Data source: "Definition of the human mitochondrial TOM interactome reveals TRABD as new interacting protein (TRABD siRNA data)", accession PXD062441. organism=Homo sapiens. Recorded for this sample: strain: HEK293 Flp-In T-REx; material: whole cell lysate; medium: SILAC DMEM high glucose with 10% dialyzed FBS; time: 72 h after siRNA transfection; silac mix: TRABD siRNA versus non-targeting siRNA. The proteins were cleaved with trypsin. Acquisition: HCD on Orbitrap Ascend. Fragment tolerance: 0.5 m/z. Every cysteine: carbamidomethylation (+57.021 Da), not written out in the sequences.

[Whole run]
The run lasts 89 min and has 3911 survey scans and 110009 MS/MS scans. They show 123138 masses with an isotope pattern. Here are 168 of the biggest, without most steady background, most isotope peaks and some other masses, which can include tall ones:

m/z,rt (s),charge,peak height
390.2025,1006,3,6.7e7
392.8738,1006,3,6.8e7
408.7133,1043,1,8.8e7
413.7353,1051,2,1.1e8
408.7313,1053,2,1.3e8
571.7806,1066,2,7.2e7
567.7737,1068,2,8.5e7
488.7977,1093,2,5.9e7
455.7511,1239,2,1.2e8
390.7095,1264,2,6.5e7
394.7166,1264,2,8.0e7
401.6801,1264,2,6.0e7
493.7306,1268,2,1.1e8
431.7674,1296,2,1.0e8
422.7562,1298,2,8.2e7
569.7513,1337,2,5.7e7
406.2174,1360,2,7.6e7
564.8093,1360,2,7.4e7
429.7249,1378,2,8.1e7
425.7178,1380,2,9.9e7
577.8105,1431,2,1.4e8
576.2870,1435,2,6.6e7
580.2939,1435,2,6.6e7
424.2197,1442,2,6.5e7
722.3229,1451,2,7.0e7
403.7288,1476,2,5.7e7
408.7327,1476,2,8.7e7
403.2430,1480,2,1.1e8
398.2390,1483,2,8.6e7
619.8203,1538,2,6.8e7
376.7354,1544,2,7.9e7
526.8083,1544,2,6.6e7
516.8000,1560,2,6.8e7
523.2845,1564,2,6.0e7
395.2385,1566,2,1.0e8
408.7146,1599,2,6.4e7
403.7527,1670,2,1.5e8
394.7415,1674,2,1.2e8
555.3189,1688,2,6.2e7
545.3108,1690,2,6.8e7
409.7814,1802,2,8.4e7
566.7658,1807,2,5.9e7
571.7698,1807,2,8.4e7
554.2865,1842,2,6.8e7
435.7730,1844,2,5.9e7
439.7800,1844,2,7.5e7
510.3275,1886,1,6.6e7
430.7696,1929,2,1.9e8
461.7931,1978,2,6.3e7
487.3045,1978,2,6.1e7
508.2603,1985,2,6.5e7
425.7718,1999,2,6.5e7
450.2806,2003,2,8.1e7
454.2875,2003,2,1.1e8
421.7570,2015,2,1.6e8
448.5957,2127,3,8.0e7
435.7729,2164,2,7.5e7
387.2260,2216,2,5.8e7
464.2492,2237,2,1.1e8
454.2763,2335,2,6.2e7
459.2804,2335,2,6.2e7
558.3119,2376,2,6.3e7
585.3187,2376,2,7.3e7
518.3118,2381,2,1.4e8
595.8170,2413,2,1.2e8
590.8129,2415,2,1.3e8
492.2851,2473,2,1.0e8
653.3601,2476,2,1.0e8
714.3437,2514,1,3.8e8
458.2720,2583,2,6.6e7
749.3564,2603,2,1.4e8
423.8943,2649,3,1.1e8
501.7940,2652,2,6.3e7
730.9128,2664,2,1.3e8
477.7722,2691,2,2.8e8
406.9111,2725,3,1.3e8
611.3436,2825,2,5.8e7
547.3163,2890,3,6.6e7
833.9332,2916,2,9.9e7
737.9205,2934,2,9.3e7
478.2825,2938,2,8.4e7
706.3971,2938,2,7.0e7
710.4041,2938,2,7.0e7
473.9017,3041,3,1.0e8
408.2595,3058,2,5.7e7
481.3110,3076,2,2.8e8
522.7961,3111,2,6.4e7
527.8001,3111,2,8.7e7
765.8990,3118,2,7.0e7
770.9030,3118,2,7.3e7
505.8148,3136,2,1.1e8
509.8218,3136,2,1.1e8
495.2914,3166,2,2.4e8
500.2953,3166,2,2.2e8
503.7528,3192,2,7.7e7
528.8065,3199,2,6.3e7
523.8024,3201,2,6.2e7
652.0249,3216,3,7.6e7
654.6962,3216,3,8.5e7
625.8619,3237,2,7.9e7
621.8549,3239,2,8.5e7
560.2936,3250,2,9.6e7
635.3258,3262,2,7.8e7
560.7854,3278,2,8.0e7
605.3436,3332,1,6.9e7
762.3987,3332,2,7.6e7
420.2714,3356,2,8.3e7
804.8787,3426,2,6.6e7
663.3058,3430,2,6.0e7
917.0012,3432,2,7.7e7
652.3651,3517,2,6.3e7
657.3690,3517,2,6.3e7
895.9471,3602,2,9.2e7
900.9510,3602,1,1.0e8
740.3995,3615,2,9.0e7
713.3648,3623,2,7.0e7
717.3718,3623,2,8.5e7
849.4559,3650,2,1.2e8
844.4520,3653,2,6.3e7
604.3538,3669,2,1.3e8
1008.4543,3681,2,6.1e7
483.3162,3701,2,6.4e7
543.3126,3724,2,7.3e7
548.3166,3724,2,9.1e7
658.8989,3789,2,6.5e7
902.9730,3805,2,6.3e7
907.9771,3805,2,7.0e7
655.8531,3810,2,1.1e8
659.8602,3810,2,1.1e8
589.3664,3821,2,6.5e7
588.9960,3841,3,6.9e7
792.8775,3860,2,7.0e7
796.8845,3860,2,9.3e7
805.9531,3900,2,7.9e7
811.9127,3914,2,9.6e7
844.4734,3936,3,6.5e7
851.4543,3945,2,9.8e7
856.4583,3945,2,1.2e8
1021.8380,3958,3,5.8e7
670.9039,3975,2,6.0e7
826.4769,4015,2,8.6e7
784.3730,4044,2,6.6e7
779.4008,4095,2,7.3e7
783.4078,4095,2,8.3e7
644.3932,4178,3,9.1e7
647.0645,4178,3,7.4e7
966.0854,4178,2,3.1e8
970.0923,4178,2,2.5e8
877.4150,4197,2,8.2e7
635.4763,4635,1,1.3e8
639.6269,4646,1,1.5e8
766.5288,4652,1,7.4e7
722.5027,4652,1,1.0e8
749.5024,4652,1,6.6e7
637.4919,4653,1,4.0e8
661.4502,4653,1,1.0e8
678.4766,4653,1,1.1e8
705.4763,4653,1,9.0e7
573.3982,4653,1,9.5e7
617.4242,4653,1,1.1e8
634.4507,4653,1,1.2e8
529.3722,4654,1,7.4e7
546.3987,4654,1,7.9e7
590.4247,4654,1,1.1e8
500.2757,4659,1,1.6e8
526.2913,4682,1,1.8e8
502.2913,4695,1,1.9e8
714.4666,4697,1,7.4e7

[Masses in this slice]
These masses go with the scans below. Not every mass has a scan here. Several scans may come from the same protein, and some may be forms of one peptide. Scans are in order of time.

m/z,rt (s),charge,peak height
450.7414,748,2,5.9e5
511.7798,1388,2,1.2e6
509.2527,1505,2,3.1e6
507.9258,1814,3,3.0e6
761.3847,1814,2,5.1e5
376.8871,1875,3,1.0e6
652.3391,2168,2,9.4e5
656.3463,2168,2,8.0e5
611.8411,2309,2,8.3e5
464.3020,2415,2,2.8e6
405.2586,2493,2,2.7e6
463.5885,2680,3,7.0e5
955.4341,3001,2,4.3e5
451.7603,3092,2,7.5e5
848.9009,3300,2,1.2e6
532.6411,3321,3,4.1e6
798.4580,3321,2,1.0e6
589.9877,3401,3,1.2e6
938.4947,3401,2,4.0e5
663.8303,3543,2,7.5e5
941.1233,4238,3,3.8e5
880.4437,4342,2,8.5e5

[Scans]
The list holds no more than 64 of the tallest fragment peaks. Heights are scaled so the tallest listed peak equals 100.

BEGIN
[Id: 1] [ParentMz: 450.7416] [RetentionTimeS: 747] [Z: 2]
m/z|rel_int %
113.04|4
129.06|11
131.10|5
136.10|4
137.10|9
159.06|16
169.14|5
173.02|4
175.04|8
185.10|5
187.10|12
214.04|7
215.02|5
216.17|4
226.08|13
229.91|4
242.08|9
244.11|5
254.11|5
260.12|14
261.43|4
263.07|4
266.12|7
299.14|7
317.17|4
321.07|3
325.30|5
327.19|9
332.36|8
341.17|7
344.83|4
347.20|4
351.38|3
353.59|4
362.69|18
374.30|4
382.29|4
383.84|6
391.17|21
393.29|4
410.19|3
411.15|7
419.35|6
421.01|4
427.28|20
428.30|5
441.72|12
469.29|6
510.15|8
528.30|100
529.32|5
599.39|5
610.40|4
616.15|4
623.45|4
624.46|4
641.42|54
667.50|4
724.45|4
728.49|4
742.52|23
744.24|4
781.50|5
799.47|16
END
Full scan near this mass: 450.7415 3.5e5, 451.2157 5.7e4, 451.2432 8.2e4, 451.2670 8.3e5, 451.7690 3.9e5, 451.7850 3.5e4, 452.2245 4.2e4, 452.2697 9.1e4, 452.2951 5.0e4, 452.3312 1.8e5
Sequence: TGTLTQNR[Label:13C(6)15N(4)]
Chance of being right: 0.99
Protein: Sodium/potassium-transporting ATPase subunit alpha-1 (ATP1A1, P05023) (or a close relative)
Ion assignments:
131.10: a2
159.06: b2
185.10: y1
242.08: b3-H2O
260.12: b3
299.14: y2
362.69: y6-H2O++
410.19: y3-NH3
427.28: y3
428.30: y3 isotope
441.72: precursor-H2O++
528.30: y4
529.32: y4 isotope
623.45: y5-H2O
641.42: y5
724.45: y6-H2O
742.52: y6
781.50: y7-H2O
799.47: y7

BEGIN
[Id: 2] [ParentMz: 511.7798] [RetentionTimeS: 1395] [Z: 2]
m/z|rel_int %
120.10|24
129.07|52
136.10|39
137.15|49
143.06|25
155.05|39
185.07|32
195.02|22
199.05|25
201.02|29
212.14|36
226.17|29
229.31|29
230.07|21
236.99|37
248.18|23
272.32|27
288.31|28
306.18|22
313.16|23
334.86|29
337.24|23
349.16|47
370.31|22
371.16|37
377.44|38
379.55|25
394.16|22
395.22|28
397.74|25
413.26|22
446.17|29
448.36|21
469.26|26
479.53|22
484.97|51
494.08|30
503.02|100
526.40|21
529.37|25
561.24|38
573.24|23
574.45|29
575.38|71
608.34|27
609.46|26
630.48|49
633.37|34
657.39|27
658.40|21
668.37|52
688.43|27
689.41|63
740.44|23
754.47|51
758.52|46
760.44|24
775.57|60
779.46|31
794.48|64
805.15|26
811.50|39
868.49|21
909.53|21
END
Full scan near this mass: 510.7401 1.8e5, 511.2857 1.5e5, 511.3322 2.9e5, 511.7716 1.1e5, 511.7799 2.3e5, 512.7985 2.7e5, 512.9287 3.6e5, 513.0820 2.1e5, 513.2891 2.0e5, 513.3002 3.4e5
Sequence: CSSILLHGK[Label:13C(6)15N(2)]
Chance of being right: 0.99
Protein: Sodium/potassium-transporting ATPase subunit alpha-1 (ATP1A1, P05023)
Ion assignments:
137.15: y1-H2O
155.05: y1
212.14: y2
248.18: b2
288.31: y5++
349.16: y3
503.02: precursor-H2O++
561.24: b5
575.38: y5
688.43: y6
775.57: y7
811.50: b7
868.49: b8

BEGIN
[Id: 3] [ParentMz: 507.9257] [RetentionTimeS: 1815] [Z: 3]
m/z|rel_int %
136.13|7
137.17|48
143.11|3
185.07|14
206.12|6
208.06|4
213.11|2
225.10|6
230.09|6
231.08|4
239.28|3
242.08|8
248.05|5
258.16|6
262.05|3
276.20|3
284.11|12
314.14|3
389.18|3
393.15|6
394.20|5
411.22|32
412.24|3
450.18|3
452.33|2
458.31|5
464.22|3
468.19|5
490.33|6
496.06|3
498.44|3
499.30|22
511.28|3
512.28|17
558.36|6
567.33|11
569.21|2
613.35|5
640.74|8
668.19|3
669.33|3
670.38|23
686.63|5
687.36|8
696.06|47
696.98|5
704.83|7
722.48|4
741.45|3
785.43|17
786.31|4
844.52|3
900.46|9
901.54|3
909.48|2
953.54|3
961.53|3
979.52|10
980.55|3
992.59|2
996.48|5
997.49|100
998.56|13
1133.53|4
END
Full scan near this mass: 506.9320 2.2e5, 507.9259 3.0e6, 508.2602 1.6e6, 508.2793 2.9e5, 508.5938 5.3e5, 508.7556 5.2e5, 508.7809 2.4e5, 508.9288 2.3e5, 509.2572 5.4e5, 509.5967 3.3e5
Sequence: IQFK[Label:13C(6)15N(2)]PDDGTTPER[Label:13C(6)15N(4)]
Chance of being right: 0.99
Protein: Far upstream element-binding protein 1 (FUBP1, Q96AE4)
Ion assignments:
185.07: y1
206.12: y3++
225.10: b2-NH3
242.08: b2
314.14: y2
389.18: b3
411.22: y3
412.24: y3 isotope
499.30: y9++
512.28: y4
567.33: y10++
613.35: y5
640.74: y11++
669.33: b12++
670.38: y6
696.06: y12-H2O++
704.83: y12++
785.43: y7
786.31: y7 isotope
900.46: y8
901.54: y8 isotope
909.48: b8
979.52: y9-H2O
980.55: y9-H2O isotope
997.49: y9
998.56: y9 isotope
1133.53: y10

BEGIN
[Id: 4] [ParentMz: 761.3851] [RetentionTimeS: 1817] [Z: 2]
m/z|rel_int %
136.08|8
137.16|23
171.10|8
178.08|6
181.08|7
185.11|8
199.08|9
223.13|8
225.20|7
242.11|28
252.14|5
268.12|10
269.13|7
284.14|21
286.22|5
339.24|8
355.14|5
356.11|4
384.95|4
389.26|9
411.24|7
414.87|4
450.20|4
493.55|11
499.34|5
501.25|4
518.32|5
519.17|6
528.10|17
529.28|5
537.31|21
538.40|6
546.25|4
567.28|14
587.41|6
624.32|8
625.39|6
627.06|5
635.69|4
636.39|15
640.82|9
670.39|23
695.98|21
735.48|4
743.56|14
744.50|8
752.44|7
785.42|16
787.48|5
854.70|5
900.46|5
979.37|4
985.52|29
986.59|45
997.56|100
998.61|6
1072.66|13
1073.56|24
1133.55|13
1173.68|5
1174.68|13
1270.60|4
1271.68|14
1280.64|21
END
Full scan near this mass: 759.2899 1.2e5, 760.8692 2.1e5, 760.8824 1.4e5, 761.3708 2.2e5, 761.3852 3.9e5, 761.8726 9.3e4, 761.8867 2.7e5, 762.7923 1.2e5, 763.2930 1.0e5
Same neutral mass as scan 3, in a different charge state and at about the same time. The peaks in common include scan 3's y6, y7, y8, y9, y9++, y10, y10++ and y11++.
Sequence: IQFK[Label:13C(6)15N(2)]PDDGTTPER[Label:13C(6)15N(4)]
Chance of being right: 0.99
Protein: Far upstream element-binding protein 1 (FUBP1, Q96AE4)
Ion assignments:
185.11: y1
225.20: b2-NH3
242.11: b2
389.26: b3
411.24: y3
499.34: y9++
567.28: y10++
640.82: y11++
670.39: y6
695.98: y12-H2O++
752.44: precursor-H2O++
785.42: y7
900.46: y8
997.56: y9
998.61: y9 isotope
1133.55: y10
1280.64: y11

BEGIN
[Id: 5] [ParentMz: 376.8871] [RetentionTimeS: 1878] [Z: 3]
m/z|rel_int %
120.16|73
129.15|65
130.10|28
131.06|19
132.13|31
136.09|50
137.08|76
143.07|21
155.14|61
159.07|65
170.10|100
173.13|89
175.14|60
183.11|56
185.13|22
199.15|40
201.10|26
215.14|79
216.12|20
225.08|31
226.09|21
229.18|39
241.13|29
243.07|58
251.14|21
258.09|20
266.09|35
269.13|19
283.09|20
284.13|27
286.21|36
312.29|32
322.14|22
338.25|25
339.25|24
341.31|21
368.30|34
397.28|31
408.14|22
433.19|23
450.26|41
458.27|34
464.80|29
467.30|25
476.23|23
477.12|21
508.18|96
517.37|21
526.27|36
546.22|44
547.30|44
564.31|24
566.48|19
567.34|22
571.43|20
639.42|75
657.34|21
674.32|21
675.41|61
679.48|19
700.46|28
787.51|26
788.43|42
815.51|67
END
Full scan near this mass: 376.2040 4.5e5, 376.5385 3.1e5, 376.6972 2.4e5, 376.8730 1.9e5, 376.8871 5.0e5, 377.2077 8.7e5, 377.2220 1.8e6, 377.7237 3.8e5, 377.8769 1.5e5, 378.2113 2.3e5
Sequence: LSLDELHR[Label:13C(6)15N(4)]K[Label:13C(6)15N(2)]
Chance of being right: 0.99
Protein: Sodium/potassium-transporting ATPase subunit alpha-1 (ATP1A1, P05023)
Ion assignments:
137.08: y1-H2O
155.14: y1
173.13: a2
201.10: b2
215.14: b4++
286.21: y4++ or a3
408.14: y6++
458.27: y3
464.80: y7++
508.18: y8++
571.43: y4
700.46: y5
815.51: y6

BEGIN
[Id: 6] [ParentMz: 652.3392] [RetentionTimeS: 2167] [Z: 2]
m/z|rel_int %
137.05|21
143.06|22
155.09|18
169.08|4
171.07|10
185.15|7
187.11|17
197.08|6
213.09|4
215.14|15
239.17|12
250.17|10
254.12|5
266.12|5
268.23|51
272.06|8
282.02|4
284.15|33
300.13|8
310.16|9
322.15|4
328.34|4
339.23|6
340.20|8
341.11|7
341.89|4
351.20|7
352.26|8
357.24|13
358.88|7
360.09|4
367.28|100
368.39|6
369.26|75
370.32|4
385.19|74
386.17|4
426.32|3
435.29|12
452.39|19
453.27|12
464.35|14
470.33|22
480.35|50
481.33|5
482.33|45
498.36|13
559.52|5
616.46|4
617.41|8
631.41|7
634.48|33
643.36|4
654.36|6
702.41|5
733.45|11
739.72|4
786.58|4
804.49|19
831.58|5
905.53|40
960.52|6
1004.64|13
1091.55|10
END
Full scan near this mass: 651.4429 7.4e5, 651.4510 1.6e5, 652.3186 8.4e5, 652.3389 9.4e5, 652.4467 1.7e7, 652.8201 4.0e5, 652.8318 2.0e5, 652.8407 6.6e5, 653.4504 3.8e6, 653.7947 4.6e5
Sequence: EGIVTATEQEVK
Chance of being right: 0.90
Protein: Heat shock protein 75 kDa, mitochondrial (TRAP1, Q12931)
Ion assignments:
169.08: b2-H2O
187.11: b2
300.13: b3
357.24: y3-H2O
367.28: y6++
482.33: b5-H2O
559.52: y10++
643.36: precursor-H2O++
654.36: b7-H2O
733.45: y6
786.58: y7-H2O
804.49: y7
905.53: y8
1004.64: y9

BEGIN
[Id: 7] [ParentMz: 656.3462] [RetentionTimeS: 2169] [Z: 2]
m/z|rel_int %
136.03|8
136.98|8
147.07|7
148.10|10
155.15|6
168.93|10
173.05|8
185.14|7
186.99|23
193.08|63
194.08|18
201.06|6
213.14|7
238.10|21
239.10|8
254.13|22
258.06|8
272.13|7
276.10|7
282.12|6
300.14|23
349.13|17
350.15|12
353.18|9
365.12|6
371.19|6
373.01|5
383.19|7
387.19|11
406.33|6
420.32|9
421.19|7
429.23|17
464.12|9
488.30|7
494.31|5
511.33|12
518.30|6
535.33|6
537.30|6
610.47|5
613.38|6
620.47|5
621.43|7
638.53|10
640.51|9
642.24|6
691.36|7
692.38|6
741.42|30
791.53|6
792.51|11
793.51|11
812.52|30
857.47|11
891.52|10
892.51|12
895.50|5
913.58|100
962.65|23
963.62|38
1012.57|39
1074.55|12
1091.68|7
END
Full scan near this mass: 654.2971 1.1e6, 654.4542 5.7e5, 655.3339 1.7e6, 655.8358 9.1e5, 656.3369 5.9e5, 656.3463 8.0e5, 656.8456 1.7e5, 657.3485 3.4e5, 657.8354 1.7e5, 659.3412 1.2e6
Against scan 6, this peptide measures about 8.01 Da heavier. Recurring here: that scan's b2 and b3. Shifted by that mass: that scan's y6 to 741.42, y7 to 812.52, y8 to 913.58, y9 to 1012.57.
Sequence: EGIVTATEQEVK[Label:13C(6)15N(2)]
Chance of being right: 0.99
Protein: Heat shock protein 75 kDa, mitochondrial (TRAP1, Q12931)
Ion assignments:
155.15: y1
168.93: b2-H2O
186.99: b2
254.13: y2
272.13: a3
282.12: b3-H2O
300.14: b3
365.12: y3-H2O
383.19: y3
494.31: y4-NH3
511.33: y4
640.51: y5
741.42: y6
812.52: y7
895.50: y8-H2O
913.58: y8
1012.57: y9

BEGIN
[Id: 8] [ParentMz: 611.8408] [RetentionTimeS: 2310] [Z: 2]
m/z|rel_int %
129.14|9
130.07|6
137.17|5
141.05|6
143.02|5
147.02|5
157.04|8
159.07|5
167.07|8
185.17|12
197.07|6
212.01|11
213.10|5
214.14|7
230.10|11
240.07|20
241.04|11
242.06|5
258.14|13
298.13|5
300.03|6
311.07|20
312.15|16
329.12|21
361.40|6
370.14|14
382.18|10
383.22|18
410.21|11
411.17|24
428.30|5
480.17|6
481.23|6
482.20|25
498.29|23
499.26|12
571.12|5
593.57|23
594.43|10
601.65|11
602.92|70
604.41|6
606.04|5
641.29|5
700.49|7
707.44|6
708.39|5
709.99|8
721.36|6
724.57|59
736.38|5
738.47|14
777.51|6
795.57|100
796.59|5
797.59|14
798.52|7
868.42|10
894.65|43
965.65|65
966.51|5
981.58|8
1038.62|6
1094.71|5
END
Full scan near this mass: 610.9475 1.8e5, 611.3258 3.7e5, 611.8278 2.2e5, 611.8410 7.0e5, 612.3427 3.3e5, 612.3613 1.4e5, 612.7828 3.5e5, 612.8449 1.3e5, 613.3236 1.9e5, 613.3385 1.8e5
Sequence: QEAVALLQGQR[Label:13C(6)15N(4)]
Chance of being right: 0.99
Protein: Adapter molecule crk (CRK, P46108)
Ion assignments:
167.07: y1-H2O
185.17: y1
230.10: a2
240.07: b2-H2O
258.14: b2
311.07: b3-H2O
329.12: b3
370.14: y3
410.21: b4-H2O
411.17: b4-NH3
428.30: b4
482.20: b5-NH3
498.29: y4
602.92: precursor-H2O++
724.57: y6
777.51: y7-H2O
795.57: y7
796.59: y7 isotope
894.65: y8
965.65: y9
966.51: y9 isotope
1038.62: b10
1094.71: y10

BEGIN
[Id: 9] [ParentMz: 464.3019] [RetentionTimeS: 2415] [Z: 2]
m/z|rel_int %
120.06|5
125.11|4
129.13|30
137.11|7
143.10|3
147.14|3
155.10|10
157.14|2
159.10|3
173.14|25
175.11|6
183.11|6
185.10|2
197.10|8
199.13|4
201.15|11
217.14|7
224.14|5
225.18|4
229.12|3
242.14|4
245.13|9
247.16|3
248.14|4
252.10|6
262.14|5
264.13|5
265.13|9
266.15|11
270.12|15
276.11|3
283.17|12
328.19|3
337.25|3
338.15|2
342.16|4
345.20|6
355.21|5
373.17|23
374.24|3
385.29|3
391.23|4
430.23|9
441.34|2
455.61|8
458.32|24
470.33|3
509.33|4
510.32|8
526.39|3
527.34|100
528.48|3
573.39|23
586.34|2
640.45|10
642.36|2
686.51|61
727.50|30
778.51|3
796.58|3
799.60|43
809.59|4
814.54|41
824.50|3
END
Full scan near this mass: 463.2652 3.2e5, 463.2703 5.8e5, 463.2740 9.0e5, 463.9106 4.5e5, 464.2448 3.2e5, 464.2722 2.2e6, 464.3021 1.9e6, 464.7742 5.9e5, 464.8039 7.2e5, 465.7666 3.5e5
Sequence: KLLDIVAR
Chance of being right: 0.99
Protein: Heat shock protein 75 kDa, mitochondrial (TRAP1, Q12931)
Ion assignments:
157.14: y1-H2O
175.11: y1
224.14: b2-H2O
242.14: b2
337.25: b3-H2O
345.20: y3
355.21: b3
441.34: y4-NH3
455.61: precursor-H2O++
458.32: y4
470.33: b4
573.39: y5
686.51: y6
799.60: y7

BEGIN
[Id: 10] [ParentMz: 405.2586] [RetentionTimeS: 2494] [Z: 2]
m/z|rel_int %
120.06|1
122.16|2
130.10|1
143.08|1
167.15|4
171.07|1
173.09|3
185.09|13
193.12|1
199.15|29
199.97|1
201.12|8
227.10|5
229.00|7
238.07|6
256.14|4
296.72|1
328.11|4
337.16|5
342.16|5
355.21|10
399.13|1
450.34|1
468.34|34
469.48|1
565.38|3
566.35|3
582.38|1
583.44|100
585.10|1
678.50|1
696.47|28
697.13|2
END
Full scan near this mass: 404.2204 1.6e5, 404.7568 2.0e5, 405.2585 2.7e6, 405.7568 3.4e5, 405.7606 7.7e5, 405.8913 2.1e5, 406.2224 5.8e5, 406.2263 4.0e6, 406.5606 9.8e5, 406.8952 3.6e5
Sequence: LLDIVAR[Label:13C(6)15N(4)]
Chance of being right: 0.99
Protein: Heat shock protein 75 kDa, mitochondrial (TRAP1, Q12931)
Ion assignments:
167.15: y1-H2O
185.09: y1
199.15: a2
227.10: b2
238.07: y2-H2O
256.14: y2
337.16: y3-H2O
342.16: b3
355.21: y3
468.34: y4
469.48: y4 isotope
565.38: y5-H2O
566.35: y5-NH3
583.44: y5
696.47: y6

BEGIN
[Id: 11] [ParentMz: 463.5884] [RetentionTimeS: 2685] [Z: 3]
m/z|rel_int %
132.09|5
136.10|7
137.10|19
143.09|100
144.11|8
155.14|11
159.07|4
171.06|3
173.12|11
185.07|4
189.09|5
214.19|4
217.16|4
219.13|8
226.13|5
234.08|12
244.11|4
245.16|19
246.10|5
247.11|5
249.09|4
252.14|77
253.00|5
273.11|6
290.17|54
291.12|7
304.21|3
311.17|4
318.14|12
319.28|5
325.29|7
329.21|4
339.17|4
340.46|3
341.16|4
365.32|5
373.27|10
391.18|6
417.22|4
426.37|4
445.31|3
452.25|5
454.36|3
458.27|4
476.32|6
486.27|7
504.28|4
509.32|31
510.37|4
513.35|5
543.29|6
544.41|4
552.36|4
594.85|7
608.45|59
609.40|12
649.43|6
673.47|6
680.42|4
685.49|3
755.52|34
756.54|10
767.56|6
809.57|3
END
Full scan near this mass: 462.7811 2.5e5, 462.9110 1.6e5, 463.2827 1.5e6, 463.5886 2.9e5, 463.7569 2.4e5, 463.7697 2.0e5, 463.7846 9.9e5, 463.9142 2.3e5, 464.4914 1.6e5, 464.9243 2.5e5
Sequence: SLYSEK[Label:13C(6)15N(2)]EVFIR[Label:13C(6)15N(4)]
Chance of being right: 0.55
Protein: Heat shock protein 75 kDa, mitochondrial (TRAP1, Q12931), if the peptide is right
Ion assignments:
136.10: imm. Y
173.12: a2
185.07: y1
445.31: y3
513.35: y8++
673.47: y5
809.57: y6

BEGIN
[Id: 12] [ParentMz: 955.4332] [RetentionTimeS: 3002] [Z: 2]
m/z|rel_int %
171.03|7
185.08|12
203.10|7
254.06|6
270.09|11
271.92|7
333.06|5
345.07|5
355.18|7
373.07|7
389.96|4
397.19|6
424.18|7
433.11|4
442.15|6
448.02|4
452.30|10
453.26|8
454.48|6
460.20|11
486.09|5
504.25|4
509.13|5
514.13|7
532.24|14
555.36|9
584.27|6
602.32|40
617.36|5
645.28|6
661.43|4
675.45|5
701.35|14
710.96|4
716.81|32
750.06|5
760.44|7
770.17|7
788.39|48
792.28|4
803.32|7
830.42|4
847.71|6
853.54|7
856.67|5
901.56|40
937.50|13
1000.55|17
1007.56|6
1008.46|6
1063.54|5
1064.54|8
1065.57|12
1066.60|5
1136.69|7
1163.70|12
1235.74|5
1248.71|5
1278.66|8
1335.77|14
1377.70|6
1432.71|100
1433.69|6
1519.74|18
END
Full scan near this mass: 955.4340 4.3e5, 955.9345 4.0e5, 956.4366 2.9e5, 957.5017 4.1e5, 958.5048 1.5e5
Sequence: DSSTSPGDYVLSVSENSR[Label:13C(6)15N(4)]
Chance of being right: 0.99
Protein: Adapter molecule crk (CRK, P46108)
Ion assignments:
185.08: b2-H2O or y1
203.10: b2
373.07: b4-H2O
460.20: b5-H2O
584.27: y5-H2O
602.32: y5
701.35: y6
716.81: y13++
760.44: y14++
788.39: y7
901.56: y8
1000.55: y9
1163.70: y10
1278.66: y11
1335.77: y12
1377.70: b14-H2O
1432.71: y13
1433.69: y13 isotope
1519.74: y14

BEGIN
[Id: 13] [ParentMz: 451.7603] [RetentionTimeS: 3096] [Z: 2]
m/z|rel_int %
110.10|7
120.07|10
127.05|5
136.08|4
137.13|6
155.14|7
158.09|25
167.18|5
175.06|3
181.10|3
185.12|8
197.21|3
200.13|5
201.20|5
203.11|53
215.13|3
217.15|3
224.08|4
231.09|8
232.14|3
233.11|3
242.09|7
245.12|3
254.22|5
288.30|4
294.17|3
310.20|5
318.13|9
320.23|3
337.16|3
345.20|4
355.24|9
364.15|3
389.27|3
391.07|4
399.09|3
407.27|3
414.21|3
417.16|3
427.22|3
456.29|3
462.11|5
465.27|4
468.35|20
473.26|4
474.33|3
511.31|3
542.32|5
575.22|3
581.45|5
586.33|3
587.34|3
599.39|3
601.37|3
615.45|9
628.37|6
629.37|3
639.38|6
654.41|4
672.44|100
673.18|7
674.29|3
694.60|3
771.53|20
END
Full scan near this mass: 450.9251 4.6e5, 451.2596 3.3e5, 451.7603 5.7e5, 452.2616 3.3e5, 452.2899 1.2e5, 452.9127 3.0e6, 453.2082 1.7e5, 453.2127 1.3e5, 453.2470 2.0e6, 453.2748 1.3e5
Sequence: MVGFIIGR[Label:13C(6)15N(4)]
Chance of being right: 0.99
Protein: Far upstream element-binding protein 1 (FUBP1, Q96AE4) (or a close relative)
Ion assignments:
120.07: imm. F
167.18: y1-H2O
185.12: y1
203.11: a2
231.09: b2
242.09: y2
288.30: b3
355.24: y3
417.16: b4-H2O
468.35: y4
615.45: y5
672.44: y6
771.53: y7

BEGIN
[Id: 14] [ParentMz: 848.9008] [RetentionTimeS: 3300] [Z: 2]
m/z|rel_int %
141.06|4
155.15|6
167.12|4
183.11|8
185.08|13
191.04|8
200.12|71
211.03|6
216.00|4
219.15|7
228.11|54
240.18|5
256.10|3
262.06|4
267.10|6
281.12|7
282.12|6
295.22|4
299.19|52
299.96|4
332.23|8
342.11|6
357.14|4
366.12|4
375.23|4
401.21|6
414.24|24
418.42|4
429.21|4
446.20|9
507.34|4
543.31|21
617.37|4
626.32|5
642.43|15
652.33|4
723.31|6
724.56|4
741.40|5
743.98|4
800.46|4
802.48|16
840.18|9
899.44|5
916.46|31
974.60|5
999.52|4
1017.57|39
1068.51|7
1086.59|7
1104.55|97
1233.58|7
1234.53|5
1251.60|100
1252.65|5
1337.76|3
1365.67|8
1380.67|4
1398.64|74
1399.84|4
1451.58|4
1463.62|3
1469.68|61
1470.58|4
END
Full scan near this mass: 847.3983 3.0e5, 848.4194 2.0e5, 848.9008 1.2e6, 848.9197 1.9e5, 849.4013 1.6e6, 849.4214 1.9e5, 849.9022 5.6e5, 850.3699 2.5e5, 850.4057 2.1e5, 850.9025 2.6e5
Sequence: NIAFFSTNCVEGTAR[Label:13C(6)15N(4)]
Chance of being right: 0.99
Protein: Sodium/potassium-transporting ATPase subunit alpha-1 (ATP1A1, P05023)
Ion assignments:
167.12: y1-H2O
185.08: y1
200.12: a2
211.03: b2-NH3
228.11: b2
256.10: y2
281.12: b3-H2O
299.19: b3
357.14: y3
414.24: y4
418.42: a4
429.21: b4-NH3
446.20: b4
543.31: y5
626.32: y11++
642.43: y6
652.33: a6
802.48: y7
840.18: precursor-H2O++
899.44: y8-NH3
916.46: y8
999.52: y9-H2O
1017.57: y9
1086.59: y10-H2O
1104.55: y10
1233.58: y11-H2O
1251.60: y11
1252.65: y11 isotope
1380.67: y12-H2O
1398.64: y12
1399.84: y12 isotope
1469.68: y13
1470.58: y13 isotope

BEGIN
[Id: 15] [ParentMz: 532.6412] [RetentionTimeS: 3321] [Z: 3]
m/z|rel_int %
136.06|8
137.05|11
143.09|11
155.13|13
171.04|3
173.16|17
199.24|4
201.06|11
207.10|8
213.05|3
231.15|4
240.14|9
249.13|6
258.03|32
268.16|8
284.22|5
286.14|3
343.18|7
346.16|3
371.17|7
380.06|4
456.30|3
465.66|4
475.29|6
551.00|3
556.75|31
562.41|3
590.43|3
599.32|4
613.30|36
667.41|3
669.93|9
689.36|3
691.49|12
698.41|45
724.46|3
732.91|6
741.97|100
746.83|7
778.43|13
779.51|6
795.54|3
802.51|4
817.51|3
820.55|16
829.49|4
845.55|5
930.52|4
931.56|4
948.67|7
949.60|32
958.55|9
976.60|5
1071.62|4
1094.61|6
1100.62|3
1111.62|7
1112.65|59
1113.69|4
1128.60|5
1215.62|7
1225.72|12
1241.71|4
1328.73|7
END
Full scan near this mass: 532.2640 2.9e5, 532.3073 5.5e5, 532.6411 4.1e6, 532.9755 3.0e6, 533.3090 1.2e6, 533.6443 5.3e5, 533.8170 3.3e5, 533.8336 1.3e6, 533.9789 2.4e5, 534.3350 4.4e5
Sequence: ISGLIYEETR[Label:13C(6)15N(4)]GVLK[Label:13C(6)15N(2)]
Chance of being right: 0.99
Protein: Histone H4 (H4C1, P62805)
Ion assignments:
136.06: imm. Y
137.05: y1-H2O
155.13: y1
173.16: a2
201.06: b2
240.14: b3-H2O
258.03: b3
268.16: y2
371.17: b4
456.30: a5
475.29: y8++
556.75: y9++
590.43: y5
613.30: y10++
669.93: y11++
689.36: y12-H2O++
691.49: y6
698.41: y12++
732.91: y13-H2O++
741.97: y13++
802.51: y7-H2O
820.55: y7
949.60: y8
1094.61: y9-H2O
1112.65: y9
1113.69: y9 isotope
1225.72: y10
1328.73: b12

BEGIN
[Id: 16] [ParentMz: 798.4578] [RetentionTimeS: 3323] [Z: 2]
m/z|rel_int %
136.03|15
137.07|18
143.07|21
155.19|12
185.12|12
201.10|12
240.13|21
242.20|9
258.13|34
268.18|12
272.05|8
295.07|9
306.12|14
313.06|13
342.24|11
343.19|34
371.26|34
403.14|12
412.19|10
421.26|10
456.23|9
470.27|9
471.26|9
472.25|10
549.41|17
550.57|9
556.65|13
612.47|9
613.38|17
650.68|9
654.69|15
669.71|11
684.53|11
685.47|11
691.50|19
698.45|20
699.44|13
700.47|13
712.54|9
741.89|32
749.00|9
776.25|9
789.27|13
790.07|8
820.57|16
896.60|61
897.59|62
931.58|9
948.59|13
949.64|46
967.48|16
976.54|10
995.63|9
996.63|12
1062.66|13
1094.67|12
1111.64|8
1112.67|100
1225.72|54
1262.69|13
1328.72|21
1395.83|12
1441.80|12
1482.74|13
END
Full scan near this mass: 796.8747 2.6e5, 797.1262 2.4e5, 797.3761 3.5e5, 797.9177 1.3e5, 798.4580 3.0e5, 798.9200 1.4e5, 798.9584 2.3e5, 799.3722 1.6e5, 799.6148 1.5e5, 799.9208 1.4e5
Same neutral mass as scan 15, at another charge and at about the same time. Recurring here: that scan's y6, y7, y8, y9, y10, y10++, y12++ and y13++.
Sequence: ISGLIYEETR[Label:13C(6)15N(4)]GVLK[Label:13C(6)15N(2)]
Chance of being right: 0.99
Protein: Histone H4 (H4C1, P62805)
Ion assignments:
136.03: imm. Y
137.07: y1-H2O
155.19: y1
201.10: b2
240.13: b3-H2O
258.13: b3
268.18: y2
343.19: a4
371.26: b4
613.38: y10++
691.50: y6
698.45: y12++
741.89: y13++
820.57: y7
931.58: y8-H2O
949.64: y8
1094.67: y9-H2O
1112.67: y9
1225.72: y10
1328.72: b12
1395.83: y12
1441.80: b13
1482.74: y13

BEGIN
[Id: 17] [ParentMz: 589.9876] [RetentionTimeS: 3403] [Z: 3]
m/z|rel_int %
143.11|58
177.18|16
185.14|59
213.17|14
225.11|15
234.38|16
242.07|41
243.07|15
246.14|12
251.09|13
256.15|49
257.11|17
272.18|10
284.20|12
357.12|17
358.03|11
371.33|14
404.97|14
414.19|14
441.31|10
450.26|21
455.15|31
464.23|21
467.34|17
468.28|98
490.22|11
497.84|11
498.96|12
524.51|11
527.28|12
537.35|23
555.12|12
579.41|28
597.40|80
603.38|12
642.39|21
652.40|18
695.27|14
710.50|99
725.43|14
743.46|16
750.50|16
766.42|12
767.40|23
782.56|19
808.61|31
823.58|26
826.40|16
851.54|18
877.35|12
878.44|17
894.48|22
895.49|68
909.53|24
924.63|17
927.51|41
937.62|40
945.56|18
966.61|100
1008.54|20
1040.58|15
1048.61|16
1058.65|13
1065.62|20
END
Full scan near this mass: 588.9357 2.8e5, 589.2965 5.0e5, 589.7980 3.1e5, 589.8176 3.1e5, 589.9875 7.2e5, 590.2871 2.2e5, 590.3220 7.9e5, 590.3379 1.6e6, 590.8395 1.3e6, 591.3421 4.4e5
Sequence: IHYLDTTTLIEPVSR[Label:13C(6)15N(4)]
Chance of being right: 0.99
Protein: Adapter molecule crk (CRK, P46108)
Ion assignments:
185.14: y1
272.18: y2
371.33: y3
414.19: b3
468.28: y4
527.28: b4
579.41: y5-H2O
597.40: y5
642.39: b5
710.50: y6
725.43: b6-H2O
743.46: b6
823.58: y7
924.63: y8
927.51: b8-H2O
945.56: b8
1040.58: b9-H2O
1058.65: b9

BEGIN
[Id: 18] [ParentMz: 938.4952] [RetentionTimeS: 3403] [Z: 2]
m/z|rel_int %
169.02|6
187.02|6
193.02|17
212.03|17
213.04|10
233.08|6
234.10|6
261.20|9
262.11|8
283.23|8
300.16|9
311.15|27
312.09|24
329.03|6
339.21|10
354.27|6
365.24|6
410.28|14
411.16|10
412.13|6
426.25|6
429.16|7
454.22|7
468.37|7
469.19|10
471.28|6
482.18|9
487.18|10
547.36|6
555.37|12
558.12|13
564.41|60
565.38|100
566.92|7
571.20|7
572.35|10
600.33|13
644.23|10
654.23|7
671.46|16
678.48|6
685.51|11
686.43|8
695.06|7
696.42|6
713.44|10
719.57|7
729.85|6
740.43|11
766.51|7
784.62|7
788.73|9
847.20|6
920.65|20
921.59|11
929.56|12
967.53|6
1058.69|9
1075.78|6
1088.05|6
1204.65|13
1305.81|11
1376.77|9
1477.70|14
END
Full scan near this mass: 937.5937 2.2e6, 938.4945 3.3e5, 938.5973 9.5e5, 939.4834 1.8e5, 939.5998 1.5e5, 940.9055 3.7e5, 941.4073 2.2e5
Compared with scan 7, the neutral mass is about 564.30 Da heavier. The peaks in common include that scan's b2 and b3. Shifted by that mass: scan 7's y1 to 719.57 (y6 here), y4 to 1075.78 (y9 here), y5 to 1204.65 (y10 here), y6 to 1305.81 (y11 here), y7 to 1376.77 (y12 here).
Sequence: EGIVTATEQEVK[Label:13C(6)15N(2)]EDIAK[Label:13C(6)15N(2)]
Chance of being right: 0.99
Protein: Heat shock protein 75 kDa, mitochondrial (TRAP1, Q12931)
Ion assignments:
169.02: b2-H2O
187.02: b2
300.16: b3
339.21: y3
454.22: y4
482.18: b5-H2O
565.38: y5-H2O
571.20: b6
644.23: a7 or y11-H2O++
654.23: b7-H2O
719.57: y6
1058.69: b10 or y9-NH3
1075.78: y9
1204.65: y10
1305.81: y11
1376.77: y12
1477.70: y13

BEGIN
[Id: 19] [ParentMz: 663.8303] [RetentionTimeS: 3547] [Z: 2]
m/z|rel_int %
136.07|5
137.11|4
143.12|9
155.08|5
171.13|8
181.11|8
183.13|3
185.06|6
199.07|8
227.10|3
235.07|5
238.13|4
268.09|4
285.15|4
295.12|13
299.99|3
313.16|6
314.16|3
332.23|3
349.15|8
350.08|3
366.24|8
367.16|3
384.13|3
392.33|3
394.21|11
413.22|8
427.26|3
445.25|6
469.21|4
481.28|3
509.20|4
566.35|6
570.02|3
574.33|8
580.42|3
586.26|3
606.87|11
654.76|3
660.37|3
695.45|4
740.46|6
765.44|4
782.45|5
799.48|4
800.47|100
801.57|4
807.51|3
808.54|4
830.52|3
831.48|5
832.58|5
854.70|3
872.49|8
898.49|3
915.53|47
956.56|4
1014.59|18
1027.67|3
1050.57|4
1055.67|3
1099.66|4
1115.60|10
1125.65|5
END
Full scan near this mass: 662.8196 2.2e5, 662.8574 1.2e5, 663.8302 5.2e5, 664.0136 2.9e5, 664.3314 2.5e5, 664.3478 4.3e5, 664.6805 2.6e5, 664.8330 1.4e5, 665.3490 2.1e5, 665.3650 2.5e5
Sequence: GGPTVDPEELFR[Label:13C(6)15N(4)]
Chance of being right: 0.99
Protein: DnaJ homolog subfamily A member 3, mitochondrial (DNAJA3, Q96EY1)
Ion assignments:
185.06: y1
285.15: a4
295.12: b4-H2O
313.16: b4
332.23: y2
394.21: b5-H2O
427.26: y3-H2O
445.25: y3
509.20: b6-H2O
574.33: y4
606.87: y10++
782.45: y6-H2O
800.47: y6
801.57: y6 isotope
898.49: y7-NH3
915.53: y7
1014.59: y8
1115.60: y9

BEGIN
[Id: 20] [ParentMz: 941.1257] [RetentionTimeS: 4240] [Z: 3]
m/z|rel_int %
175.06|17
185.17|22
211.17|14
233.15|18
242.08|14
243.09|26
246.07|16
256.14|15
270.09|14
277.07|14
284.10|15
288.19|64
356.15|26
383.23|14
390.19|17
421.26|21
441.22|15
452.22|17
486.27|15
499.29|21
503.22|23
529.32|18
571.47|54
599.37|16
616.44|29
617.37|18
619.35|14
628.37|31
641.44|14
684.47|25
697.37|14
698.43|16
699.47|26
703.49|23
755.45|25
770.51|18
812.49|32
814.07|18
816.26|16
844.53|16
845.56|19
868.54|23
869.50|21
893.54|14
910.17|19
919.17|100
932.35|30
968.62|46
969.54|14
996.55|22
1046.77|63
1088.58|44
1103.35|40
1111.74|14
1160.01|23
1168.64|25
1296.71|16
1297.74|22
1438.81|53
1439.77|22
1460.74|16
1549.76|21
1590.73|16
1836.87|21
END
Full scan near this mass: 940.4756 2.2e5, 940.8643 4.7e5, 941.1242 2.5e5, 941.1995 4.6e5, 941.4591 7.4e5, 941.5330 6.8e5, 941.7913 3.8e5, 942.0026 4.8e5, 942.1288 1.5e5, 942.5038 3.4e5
Sequence: SAAPGSLGYQWLSDGSGVFEIAEASGVR[Label:13C(6)15N(4)]
Chance of being right: 0.90
Protein: Heat shock protein 75 kDa, mitochondrial (TRAP1, Q12931)
Ion assignments:
185.17: y1
284.10: y2
499.29: y5
616.44: b12++
628.37: y6
641.44: b8
699.47: y7
812.49: y8
996.55: b20-H2O++
1088.58: y10
1296.71: y25++
1590.73: y16

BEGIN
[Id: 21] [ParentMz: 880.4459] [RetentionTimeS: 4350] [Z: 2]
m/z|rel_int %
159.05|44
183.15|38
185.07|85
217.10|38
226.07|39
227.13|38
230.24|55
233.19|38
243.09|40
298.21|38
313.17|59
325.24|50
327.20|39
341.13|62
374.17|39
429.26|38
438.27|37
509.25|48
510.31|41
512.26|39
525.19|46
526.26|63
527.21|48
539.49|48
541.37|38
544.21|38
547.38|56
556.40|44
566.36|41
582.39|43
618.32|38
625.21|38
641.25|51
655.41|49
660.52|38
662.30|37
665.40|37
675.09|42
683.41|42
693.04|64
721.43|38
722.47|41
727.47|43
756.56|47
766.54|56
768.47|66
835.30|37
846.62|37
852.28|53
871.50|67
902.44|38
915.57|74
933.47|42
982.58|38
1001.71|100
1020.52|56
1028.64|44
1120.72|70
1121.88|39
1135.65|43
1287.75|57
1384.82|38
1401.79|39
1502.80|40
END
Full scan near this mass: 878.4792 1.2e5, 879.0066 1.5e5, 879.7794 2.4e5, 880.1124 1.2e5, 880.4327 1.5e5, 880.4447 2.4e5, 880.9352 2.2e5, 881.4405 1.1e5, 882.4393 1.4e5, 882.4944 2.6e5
Sequence: QDDPFELFIAATNIR[Label:13C(6)15N(4)]
Chance of being right: 0.99
Protein: RNA cytidine acetyltransferase (NAT10, Q9H0A0)
Ion assignments:
185.07: y1
226.07: b2-H2O
298.21: y2
341.13: b3-H2O
438.27: b4-H2O
655.41: y6
768.47: y7
871.50: precursor-H2O++
915.57: y8
1028.64: y9
1401.79: y12

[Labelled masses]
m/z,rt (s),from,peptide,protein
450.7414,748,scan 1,TGTLTQNR[Label:13C(6)15N(4)],ATP1A1 (or a close relative)
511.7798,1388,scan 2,CSSILLHGK[Label:13C(6)15N(2)],ATP1A1
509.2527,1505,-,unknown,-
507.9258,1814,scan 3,IQFK[Label:13C(6)15N(2)]PDDGTTPER[Label:13C(6)15N(4)],FUBP1
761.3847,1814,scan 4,IQFK[Label:13C(6)15N(2)]PDDGTTPER[Label:13C(6)15N(4)],FUBP1
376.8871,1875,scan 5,LSLDELHR[Label:13C(6)15N(4)]K[Label:13C(6)15N(2)],ATP1A1
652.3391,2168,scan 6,EGIVTATEQEVK,TRAP1
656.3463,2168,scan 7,EGIVTATEQEVK[Label:13C(6)15N(2)],TRAP1
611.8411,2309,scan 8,QEAVALLQGQR[Label:13C(6)15N(4)],CRK
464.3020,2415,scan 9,KLLDIVAR,TRAP1
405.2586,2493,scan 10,LLDIVAR[Label:13C(6)15N(4)],TRAP1
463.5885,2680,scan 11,SLYSEK[Label:13C(6)15N(2)]EVFIR[Label:13C(6)15N(4)] (uncertain),"TRAP1, if the peptide is right"
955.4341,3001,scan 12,DSSTSPGDYVLSVSENSR[Label:13C(6)15N(4)],CRK
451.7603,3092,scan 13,MVGFIIGR[Label:13C(6)15N(4)],FUBP1 (or a close relative)
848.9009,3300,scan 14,NIAFFSTNCVEGTAR[Label:13C(6)15N(4)],ATP1A1
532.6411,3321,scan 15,ISGLIYEETR[Label:13C(6)15N(4)]GVLK[Label:13C(6)15N(2)],H4C1
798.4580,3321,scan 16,ISGLIYEETR[Label:13C(6)15N(4)]GVLK[Label:13C(6)15N(2)],H4C1
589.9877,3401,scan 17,IHYLDTTTLIEPVSR[Label:13C(6)15N(4)],CRK
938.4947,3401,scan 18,EGIVTATEQEVK[Label:13C(6)15N(2)]EDIAK[Label:13C(6)15N(2)],TRAP1
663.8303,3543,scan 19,GGPTVDPEELFR[Label:13C(6)15N(4)],DNAJA3
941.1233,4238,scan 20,SAAPGSLGYQWLSDGSGVFEIAEASGVR[Label:13C(6)15N(4)],TRAP1
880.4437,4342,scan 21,QDDPFELFIAATNIR[Label:13C(6)15N(4)],NAT10

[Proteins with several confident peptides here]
- Scans 1, 2, 5 and 14: 4 peptides of Sodium/potassium-transporting ATPase subunit alpha-1 (ATP1A1, P05023). These scans cover residues 46-54, 241-255, 378-385 and 518-526 of its 1023 residues. 1 of the peptides could also come from a close relative.
- Scans 3, 4 and 13: 2 peptides of Far upstream element-binding protein 1 (FUBP1, Q96AE4). These scans cover residues 111-118 and 309-321 of its 644 residues. 1 of the peptides could also come from a close relative.
- Scans 6, 7, 9, 10, 18 and 20: 5 peptides of Heat shock protein 75 kDa, mitochondrial (TRAP1, Q12931). These scans cover residues 96-103, 221-248 and 450-466 of its 704 residues. Scan 11 may belong here too.
- Scans 8, 12 and 17: 3 peptides of Adapter molecule crk (CRK, P46108). These scans cover residues 21-31, 39-56 and 106-120 of its 304 residues.